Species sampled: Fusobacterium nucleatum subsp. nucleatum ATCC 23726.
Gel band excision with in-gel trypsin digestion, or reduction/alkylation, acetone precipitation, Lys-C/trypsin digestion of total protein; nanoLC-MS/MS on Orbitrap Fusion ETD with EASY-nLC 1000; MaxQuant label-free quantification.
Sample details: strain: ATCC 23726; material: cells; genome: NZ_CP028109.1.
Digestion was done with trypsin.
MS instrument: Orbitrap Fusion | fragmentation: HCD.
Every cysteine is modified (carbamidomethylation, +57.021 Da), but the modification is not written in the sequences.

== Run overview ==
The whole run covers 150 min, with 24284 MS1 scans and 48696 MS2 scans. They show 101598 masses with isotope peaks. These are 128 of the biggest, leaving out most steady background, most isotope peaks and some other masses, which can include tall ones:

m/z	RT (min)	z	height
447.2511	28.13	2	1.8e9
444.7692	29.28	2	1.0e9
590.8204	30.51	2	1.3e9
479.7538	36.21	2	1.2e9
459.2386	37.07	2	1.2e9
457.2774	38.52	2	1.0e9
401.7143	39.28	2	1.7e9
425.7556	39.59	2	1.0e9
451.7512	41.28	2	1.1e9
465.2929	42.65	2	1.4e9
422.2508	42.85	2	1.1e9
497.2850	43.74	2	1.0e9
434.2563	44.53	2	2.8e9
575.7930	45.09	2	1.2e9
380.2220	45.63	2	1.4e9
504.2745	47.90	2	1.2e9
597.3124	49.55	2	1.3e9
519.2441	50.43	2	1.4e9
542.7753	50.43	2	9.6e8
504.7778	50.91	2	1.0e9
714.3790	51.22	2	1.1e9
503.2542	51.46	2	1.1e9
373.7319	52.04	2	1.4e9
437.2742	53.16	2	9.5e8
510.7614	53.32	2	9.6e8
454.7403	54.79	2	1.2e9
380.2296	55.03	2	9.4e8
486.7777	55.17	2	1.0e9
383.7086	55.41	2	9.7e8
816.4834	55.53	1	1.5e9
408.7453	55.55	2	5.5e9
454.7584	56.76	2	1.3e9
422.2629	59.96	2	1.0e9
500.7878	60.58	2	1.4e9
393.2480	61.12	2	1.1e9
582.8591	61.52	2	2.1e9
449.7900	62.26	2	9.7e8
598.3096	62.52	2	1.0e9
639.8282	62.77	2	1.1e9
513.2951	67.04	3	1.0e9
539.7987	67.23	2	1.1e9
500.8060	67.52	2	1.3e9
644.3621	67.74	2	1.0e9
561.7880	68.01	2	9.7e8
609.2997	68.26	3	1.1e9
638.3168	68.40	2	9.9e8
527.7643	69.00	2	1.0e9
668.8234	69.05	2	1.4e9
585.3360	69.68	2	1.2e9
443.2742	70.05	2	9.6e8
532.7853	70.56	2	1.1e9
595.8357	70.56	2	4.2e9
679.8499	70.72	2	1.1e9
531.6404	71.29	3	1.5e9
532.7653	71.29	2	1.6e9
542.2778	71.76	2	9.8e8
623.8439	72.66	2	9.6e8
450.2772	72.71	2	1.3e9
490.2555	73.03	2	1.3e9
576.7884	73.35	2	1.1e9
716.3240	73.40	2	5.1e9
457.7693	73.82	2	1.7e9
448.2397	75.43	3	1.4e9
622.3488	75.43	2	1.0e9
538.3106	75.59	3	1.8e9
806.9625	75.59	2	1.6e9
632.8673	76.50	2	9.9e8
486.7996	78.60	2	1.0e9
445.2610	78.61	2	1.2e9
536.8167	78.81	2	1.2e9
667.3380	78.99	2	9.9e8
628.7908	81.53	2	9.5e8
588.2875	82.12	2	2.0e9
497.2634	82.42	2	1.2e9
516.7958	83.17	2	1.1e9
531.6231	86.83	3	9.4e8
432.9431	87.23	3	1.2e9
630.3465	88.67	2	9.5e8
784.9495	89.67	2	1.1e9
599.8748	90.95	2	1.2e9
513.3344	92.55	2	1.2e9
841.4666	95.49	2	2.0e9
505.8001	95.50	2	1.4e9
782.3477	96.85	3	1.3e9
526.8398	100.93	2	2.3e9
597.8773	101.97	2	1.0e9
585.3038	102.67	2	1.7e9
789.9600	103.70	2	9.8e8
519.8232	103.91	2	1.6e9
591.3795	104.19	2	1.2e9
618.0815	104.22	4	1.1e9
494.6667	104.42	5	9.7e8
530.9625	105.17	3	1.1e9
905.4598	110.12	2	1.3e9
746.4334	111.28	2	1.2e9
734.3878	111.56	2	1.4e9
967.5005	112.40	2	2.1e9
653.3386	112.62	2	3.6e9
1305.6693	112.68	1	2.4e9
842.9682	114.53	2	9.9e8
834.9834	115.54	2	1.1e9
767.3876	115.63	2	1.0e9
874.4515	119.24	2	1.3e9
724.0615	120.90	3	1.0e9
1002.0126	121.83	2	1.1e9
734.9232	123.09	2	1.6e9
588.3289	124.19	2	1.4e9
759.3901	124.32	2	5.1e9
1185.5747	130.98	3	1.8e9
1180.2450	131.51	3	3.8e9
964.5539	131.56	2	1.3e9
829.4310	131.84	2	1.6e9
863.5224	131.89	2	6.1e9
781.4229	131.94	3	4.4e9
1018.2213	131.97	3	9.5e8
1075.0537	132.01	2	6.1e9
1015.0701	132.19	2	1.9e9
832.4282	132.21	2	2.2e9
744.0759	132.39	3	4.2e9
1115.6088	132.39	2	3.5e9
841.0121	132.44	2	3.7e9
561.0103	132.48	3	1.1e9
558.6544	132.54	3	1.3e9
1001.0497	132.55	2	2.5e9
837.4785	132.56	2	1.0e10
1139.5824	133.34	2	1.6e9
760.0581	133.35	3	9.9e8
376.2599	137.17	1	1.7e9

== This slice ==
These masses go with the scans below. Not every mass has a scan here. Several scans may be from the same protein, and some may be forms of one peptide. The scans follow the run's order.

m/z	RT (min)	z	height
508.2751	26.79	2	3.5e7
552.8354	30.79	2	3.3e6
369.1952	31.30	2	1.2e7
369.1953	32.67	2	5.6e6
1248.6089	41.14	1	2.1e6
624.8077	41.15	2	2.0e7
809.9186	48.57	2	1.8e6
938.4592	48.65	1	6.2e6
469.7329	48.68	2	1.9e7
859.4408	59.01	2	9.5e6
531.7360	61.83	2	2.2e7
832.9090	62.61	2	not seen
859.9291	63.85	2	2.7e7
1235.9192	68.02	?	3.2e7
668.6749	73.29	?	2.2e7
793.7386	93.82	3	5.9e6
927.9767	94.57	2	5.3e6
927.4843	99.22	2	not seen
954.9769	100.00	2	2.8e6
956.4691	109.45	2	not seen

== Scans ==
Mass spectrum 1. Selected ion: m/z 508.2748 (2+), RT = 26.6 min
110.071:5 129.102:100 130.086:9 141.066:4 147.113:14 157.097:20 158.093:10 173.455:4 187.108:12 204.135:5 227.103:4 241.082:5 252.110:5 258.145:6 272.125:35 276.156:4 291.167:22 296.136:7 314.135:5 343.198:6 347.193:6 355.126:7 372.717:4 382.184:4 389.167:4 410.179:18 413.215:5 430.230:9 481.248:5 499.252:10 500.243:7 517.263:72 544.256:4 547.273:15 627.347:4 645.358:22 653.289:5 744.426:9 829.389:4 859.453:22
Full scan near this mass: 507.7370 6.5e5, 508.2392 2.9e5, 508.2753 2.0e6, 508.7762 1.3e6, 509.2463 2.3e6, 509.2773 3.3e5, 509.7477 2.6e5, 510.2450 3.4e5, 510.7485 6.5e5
Identified fragments: a2 129.102 | y5 517.263 | b3 272.125 | y6 645.358 | y3 291.167 | y8 859.453 | b2 157.097 | y1 147.113 | y2-NH3 187.108 | y5-H2O 499.252 | y1-NH3 130.086 | y7 744.426 | y8^2 430.230 | int. DVK 343.198 | y2 204.135 | int. PES 314.135 | int. PE 227.103 | y7^2 372.717 | y6-H2O 627.347
Ranked matches: {"GVDVKPESGK": 0.99}

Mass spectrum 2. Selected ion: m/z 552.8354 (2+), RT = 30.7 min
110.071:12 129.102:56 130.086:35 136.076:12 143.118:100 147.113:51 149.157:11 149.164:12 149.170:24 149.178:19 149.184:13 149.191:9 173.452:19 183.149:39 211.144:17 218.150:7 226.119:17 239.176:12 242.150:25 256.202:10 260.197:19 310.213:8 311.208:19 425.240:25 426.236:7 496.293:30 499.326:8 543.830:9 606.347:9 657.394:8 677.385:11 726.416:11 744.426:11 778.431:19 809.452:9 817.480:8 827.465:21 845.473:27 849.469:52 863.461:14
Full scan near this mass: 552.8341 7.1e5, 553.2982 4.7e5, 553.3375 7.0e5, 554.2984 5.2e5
Identified fragments: y1-H2O 129.102 | y9 849.469 | y1 147.113 | y1-NH3 130.086 | y10^2 496.293 | b9 845.473 | y9^2 425.240 | b9-H2O 827.465 | y8 778.431 | y2 260.197 | b2-NH3 239.176 | b8 744.426 | y7 677.385 | b8-H2O 726.416 | b2 256.202 | y6 606.347 | p-H2O^2 543.830 | a9 817.480 | b3-NH3 310.213 | b5 499.326 | b7 657.394
Ranked matches: {"LK[Methyl]ATATGSTIK": 0.90}

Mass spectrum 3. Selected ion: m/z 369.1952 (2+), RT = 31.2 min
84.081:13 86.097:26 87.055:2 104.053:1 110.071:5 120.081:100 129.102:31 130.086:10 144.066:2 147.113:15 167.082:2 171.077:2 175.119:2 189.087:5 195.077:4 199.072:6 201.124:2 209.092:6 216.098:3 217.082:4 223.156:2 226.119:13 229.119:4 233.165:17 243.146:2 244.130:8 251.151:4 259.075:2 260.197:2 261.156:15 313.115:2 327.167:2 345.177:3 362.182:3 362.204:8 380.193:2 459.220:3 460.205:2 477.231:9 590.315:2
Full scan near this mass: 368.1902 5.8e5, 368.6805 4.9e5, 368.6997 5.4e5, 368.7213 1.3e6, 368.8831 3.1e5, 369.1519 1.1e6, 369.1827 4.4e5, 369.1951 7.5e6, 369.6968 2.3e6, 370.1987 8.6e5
Identified fragments: immonium F 120.081 | y1-H2O 129.102 | immonium L/I 86.097 | y1 147.113 | y3 261.156 | immonium K-NH3 84.081 | y1-NH3 130.086 | b4 477.231 | y3-NH3 244.130 | y4 362.204 | b2 229.119 | int. TGG 216.098 | y4-NH3 345.177 | b4-H2O 459.220 | a2 201.124 | y3-H2O 243.146
Ranked matches: {"IDFTGGK": 0.55, "none of these": 0.45}

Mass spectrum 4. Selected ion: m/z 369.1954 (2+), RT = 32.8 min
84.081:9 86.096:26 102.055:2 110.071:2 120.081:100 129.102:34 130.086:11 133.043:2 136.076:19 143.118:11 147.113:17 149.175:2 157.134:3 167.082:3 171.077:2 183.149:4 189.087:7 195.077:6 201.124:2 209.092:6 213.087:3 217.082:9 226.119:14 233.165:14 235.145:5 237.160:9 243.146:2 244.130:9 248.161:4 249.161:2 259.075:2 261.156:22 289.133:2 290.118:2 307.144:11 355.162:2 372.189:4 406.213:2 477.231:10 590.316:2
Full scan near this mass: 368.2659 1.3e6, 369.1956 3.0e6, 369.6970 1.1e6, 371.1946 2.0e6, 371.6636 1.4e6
Identified fragments: none
Ranked matches: no confident match

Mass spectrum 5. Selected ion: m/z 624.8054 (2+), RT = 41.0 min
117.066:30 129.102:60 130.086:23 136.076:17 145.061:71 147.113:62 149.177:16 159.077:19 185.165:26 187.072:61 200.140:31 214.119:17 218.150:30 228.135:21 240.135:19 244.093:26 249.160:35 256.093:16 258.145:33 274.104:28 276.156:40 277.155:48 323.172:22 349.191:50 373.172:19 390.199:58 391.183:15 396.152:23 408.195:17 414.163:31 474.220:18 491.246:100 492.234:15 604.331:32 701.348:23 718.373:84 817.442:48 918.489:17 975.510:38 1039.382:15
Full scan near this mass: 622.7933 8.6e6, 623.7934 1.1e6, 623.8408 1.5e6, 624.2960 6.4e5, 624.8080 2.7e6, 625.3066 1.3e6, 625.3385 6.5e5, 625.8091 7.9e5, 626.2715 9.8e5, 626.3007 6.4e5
Identified fragments: y4 491.246 | y6 718.373 | b2 145.061 | y1 147.113 | int. GE 187.072 | y1-H2O 129.102 | y3 390.199 | y7 817.442 | y2 276.156 | y9 975.510 | y2-H2O 258.145 | y5 604.331 | b5-H2O 414.163 | int. NI-CO 200.140 | a2 117.066 | b3 274.104 | int. NE 244.093 | y1-NH3 130.086 | y6-NH3 701.348 | int. NI 228.135 | y3-NH3 373.172 | int. GT 159.077 | y4-NH3 474.220 | int. VN 214.119 | y8 918.489 | b3-H2O 256.093
Ranked matches: {"SGEGTVNITNEK": 0.99}

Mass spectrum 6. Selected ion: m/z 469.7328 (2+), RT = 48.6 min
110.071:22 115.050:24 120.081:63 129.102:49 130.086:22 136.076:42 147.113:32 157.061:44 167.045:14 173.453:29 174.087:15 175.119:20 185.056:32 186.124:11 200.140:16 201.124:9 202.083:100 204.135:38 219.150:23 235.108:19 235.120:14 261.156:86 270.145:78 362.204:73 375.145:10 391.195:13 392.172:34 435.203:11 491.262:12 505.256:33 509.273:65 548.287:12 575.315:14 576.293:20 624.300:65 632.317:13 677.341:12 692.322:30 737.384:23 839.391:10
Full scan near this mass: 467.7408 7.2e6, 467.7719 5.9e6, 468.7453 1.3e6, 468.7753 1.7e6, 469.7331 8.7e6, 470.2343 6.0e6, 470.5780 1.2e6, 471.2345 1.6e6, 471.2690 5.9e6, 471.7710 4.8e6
Identified fragments: b2 202.083 | y3 261.156 | y4 362.204 | y6 624.300 | y5 509.273 | immonium F 120.081 | y1-H2O 129.102 | y2 204.135 | y1 147.113 | b2-NH3 185.056 | int. GG 115.050 | y7 737.384 | y1-NH3 130.086 | a2 174.087 | y5-H2O 491.262 | y2-H2O 186.124
Ranked matches: {"SNIDFTGGK": 0.99}

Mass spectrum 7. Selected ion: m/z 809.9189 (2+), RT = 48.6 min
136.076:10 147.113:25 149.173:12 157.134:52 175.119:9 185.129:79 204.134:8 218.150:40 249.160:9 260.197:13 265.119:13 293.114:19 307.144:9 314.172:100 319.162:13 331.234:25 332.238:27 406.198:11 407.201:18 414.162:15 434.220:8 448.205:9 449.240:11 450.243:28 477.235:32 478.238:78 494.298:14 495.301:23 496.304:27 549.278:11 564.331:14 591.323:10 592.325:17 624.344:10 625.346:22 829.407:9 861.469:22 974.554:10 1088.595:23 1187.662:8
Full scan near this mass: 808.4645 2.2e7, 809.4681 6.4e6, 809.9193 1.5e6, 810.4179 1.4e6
Identified fragments: y1 147.113 | y9 1088.595 | y7 861.469 | b5-H2O 414.162 | y2 260.197 | y8 974.554 | y10 1187.662
Ranked matches: {"SGEGTVNITNEK[Methyl]DIK": 0.30, "SGEGTVNITNEKD[Methyl]IK": 0.05, "none of these": 0.65}

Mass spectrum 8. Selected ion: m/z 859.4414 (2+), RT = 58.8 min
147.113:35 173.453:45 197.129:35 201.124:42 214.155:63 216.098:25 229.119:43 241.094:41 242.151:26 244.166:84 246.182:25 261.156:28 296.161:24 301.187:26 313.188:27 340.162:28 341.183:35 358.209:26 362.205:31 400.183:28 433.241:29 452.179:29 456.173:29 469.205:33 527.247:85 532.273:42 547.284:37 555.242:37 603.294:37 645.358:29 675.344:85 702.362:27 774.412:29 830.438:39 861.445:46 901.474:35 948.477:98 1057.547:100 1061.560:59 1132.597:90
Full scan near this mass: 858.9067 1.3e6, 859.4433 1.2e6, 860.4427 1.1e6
Identified fragments: y10 948.477 | y12 1132.597 | y7 675.344 | y11 1061.560 | y9 861.445 | b2 229.119 | a2 201.124 | y5 547.284 | y1 147.113 | b5-H2O 469.205 | y3 362.205 | y8 774.412 | y4 433.241 | y2 261.156 | b4 400.183 | int. TN 216.098
Ranked matches: {"VENGSVALSSVGANATNK": 0.99}

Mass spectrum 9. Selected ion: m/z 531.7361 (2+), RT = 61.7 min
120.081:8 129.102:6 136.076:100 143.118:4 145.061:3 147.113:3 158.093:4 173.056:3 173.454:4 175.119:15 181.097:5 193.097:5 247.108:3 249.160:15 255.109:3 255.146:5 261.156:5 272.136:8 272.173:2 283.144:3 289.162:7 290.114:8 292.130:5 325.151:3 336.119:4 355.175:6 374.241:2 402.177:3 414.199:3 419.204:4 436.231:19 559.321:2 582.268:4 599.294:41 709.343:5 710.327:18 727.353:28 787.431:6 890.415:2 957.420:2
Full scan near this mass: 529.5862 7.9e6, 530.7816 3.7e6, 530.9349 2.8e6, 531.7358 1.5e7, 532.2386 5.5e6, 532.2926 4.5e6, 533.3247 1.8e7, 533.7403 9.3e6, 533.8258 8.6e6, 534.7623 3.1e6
Identified fragments: immonium Y 136.076 | y4 599.294 | y5 727.353 | y3 436.231 | y5-NH3 710.327 | y1 175.119 | y2-NH3 272.136 | immonium F 120.081 | y2 289.162 | int. YQ 292.130 | b3 336.119 | y3-NH3 419.204 | y4-NH3 582.268 | y1-NH3 158.093 | a2 145.061 | b2 173.056 | y6 890.415
Ranked matches: {"DGYQYFNR": 0.99}

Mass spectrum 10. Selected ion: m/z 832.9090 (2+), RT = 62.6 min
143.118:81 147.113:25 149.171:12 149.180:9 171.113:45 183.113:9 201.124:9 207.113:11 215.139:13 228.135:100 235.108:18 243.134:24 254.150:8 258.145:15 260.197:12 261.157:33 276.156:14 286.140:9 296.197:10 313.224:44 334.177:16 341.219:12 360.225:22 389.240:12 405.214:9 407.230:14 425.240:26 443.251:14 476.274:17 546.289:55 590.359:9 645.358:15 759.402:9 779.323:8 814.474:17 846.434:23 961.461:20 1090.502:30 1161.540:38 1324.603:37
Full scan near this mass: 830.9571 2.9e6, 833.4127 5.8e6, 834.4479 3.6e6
Identified fragments: b3 228.135 | a2 143.118 | y5 546.289 | b2 171.113 | a4 313.224 | y11 1161.540 | y12 1324.603 | y2 261.157 | y10 1090.502 | y1 147.113 | y8 846.434 | y3 360.225 | y9 961.461 | int. YA 235.108 | int. GIY 334.177 | y6 645.358 | b4 341.219 | int. YA-CO 207.113 | y7 759.402 | int. GIYA 405.214 | int. VGE 286.140
Ranked matches: {"AVGIYAEDSNVGEVNK": 0.99}

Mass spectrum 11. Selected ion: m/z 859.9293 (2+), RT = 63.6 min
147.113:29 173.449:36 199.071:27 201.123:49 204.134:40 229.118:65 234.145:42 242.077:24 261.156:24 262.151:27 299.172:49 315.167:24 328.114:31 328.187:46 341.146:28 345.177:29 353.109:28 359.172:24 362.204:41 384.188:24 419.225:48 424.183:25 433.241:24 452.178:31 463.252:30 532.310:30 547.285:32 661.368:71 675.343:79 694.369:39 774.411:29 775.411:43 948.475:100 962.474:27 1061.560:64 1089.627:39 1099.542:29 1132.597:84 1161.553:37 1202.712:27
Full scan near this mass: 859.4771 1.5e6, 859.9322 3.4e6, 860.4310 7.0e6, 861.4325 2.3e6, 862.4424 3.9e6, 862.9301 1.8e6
Against scan 8, the neutral mass is about 0.98 Da heavier. Shared peaks include that scan's y3, y4, y5, y7, y8, y10, y11 and y12.
Identified fragments: y10 948.475 | y12 1132.597 | y7 675.343 | b2 229.118 | y11 1061.560 | a2 201.123 | y3 362.204 | y5 547.285 | y1 147.113 | y8 774.411 | y3-NH3 345.177 | y2 261.156 | y4 433.241 | int. GSVA 315.167
Ranked matches: {"VEN[Deamidated]GSVALSSVGANATNK": 0.95}

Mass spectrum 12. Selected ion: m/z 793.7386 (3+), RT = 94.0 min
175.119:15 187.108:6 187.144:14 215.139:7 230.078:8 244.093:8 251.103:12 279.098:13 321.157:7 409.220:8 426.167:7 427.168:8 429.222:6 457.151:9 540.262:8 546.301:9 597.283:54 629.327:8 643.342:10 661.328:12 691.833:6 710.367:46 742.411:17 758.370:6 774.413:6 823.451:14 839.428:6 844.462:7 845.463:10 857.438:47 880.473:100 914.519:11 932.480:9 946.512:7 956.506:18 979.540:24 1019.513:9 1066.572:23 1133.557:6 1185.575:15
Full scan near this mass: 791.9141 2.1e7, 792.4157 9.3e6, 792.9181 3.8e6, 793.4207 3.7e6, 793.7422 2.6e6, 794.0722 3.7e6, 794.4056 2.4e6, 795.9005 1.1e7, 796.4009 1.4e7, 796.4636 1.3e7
Identified fragments: y8 880.473 | y5 597.283 | b8 857.438 | y6 710.367 | y9 979.540 | y10 1066.572 | b9 956.506 | b7 742.411 | b12 1185.575 | y1 175.119 | int. TI-CO 187.144 | y7 823.451 | b6 629.327 | y3 409.220 | y4 540.262 | int. DQ 244.093 | int. DN 230.078 | int. TI 215.139 | y2-NH3 321.157 | b14-H2O^2 691.833 | a2 187.108 | b8^2 429.222 | b8-H2O 839.428
Ranked matches: {"VDNK[Methyl]GTIDVGGDQSVGILGMAYR": 0.70, "VD[Methyl]NKGTIDVGGDQSVGILGMAYR": 0.10, "none of these": 0.20}

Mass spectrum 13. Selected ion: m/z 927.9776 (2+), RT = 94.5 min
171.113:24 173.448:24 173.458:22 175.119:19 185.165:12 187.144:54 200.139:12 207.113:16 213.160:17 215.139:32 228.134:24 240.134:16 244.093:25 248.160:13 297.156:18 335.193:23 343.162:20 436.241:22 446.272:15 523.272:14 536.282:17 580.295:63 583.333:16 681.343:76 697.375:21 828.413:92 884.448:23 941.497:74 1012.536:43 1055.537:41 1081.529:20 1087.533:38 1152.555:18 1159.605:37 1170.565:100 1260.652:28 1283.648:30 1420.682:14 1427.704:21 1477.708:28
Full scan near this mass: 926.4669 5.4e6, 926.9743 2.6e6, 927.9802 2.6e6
Identified fragments: y11 1170.565 | y8 828.413 | y7 681.343 | y9 941.497 | y6 580.295 | y10 1055.537 | y12 1283.648 | b2 171.113 | int. NL 228.134 | y3 335.193 | y4 436.241 | y14 1427.704 | int. LN[Deamidated]N 343.162 | y11-H2O 1152.555 | y5 523.272 | y2 248.160 | int. NL-CO 200.139
Ranked matches: {"LGLGSGSLN[Deamidated]NLFTGSTSTK": 0.95}

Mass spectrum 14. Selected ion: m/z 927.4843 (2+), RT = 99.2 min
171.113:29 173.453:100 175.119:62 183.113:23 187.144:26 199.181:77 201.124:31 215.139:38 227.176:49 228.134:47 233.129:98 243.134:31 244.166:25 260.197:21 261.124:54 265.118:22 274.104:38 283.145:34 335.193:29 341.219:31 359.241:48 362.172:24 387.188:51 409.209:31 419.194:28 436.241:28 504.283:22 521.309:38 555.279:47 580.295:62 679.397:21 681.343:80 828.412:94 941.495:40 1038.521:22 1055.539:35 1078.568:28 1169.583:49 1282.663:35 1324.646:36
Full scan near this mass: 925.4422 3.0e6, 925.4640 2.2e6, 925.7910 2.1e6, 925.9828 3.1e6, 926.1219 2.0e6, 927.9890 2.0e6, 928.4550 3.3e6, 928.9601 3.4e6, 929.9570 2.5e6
Relative to scan 13, this peptide measures about 0.99 Da lighter. The peaks in common include that scan's b2, y3, y4, y6, y7, y8, y9 and y10. Moved by the same mass: that scan's y11 to 1169.583, y12 to 1282.663.
Identified fragments: y8 828.412 | y7 681.343 | y6 580.295 | y11 1169.583 | int. GLG 228.134 | y9 941.495 | y12 1282.663 | y10 1055.539 | b4 341.219 | b2 171.113 | y3 335.193 | y4 436.241 | y10-NH3 1038.521
Ranked matches: {"LGLGSGSLNNLFTGSTSTK": 0.99}

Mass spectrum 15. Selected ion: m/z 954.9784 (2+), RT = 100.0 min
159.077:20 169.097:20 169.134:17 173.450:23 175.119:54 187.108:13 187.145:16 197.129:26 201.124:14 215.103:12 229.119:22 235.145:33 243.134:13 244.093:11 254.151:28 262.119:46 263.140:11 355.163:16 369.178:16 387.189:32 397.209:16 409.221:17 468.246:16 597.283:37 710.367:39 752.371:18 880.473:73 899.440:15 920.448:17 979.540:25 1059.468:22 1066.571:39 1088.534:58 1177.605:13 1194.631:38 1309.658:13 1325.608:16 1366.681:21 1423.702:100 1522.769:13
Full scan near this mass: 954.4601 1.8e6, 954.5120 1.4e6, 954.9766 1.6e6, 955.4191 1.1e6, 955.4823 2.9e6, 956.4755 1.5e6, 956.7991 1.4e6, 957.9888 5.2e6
Identified fragments: y14 1423.702 | y8 880.473 | y1 175.119 | y10 1066.571 | y6 710.367 | y11 1194.631 | y5 597.283 | b4 387.189 | b3-H2O 254.151 | y9 979.540 | int. ID 229.119 | y13 1366.681 | b2 159.077 | int. SV-H2O 169.097 | y3 409.221 | b5-H2O 468.246 | b4-H2O 369.178 | int. ID-CO 201.124 | int. SV 187.108 | y11-NH3 1177.605 | y15 1522.769 | y12 1309.658 | int. DV 215.103 | int. DQ 244.093
Ranked matches: {"GTIDVGGDQSVGILGMAYR": 0.99}

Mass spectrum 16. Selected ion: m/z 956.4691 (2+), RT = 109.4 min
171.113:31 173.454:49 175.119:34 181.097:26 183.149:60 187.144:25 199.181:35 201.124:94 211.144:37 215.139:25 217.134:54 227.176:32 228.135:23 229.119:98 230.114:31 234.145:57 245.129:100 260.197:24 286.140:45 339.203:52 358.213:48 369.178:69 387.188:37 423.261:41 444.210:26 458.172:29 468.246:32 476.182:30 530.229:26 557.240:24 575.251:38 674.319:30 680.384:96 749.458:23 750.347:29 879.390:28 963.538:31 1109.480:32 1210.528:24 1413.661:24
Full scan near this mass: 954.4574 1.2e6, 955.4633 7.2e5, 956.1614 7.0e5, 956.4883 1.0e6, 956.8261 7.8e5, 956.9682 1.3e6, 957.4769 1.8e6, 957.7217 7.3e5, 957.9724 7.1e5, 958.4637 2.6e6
Identified fragments: b2 229.119 | a2 201.124 | b4-H2O 369.178 | b3 286.140 | y3 423.261 | b4 387.188 | y2 260.197 | y7 749.458
Ranked matches: {"DLGTIDFNGDDGVGIYLK": 0.90}

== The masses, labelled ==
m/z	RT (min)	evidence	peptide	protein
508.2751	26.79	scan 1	GVDVKPESGK	Outer membrane autotransporter barrel domain protein (D5REK4)
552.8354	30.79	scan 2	LK[Methyl]ATATGSTIK	Outer membrane autotransporter barrel domain protein (D5REK4)
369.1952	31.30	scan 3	IDFTGGK (uncertain)	Outer membrane autotransporter barrel domain protein (D5REK4), if the peptide is right
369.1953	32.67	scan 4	no label	-
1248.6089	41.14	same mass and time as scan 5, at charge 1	SGEGTVNITNEK	Outer membrane autotransporter barrel domain protein (D5REK4)
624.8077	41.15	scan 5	SGEGTVNITNEK	Outer membrane autotransporter barrel domain protein (D5REK4)
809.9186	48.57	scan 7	SGEGTVNITNEK[Methyl]DIK (only a guess)	Outer membrane autotransporter barrel domain protein (D5REK4), if the peptide is right
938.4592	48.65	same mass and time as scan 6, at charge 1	SNIDFTGGK	Outer membrane autotransporter barrel domain protein (D5REK4)
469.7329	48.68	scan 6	SNIDFTGGK	Outer membrane autotransporter barrel domain protein (D5REK4)
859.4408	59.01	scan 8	VENGSVALSSVGANATNK	Outer membrane autotransporter barrel domain protein (D5REK4)
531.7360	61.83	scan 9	DGYQYFNR	Outer membrane autotransporter barrel domain protein (D5REK4)
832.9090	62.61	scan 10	AVGIYAEDSNVGEVNK	Outer membrane autotransporter barrel domain protein (D5REK4)
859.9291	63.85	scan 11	VEN[Deamidated]GSVALSSVGANATNK	Outer membrane autotransporter barrel domain protein (D5REK4)
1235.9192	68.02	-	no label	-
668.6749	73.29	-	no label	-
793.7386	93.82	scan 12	VDNK[Methyl]GTIDVGGDQSVGILGMAYR (uncertain)	Outer membrane autotransporter barrel domain protein (D5REK4), if the peptide is right
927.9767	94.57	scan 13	LGLGSGSLN[Deamidated]NLFTGSTSTK	Outer membrane autotransporter barrel domain protein (D5REK4)
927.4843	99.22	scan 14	LGLGSGSLNNLFTGSTSTK	Outer membrane autotransporter barrel domain protein (D5REK4)
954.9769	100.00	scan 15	GTIDVGGDQSVGILGMAYR	Outer membrane autotransporter barrel domain protein (D5REK4)
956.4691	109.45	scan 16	DLGTIDFNGDDGVGIYLK	Outer membrane autotransporter barrel domain protein (D5REK4)

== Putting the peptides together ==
- Scans 1, 2, 5, 6, 8, 9, 10, 11, 13, 14, 15 and 16: 10 peptides of Outer membrane autotransporter barrel domain protein (HMPREF0397_1639, D5REK4). These scans cover residues 807-833, 922-940, 971-978, 984-994, 1093-1111, 1127-1138, 1189-1198 and 1205-1238 of its 3461 residues. Scans 3, 7 and 12 may belong here too.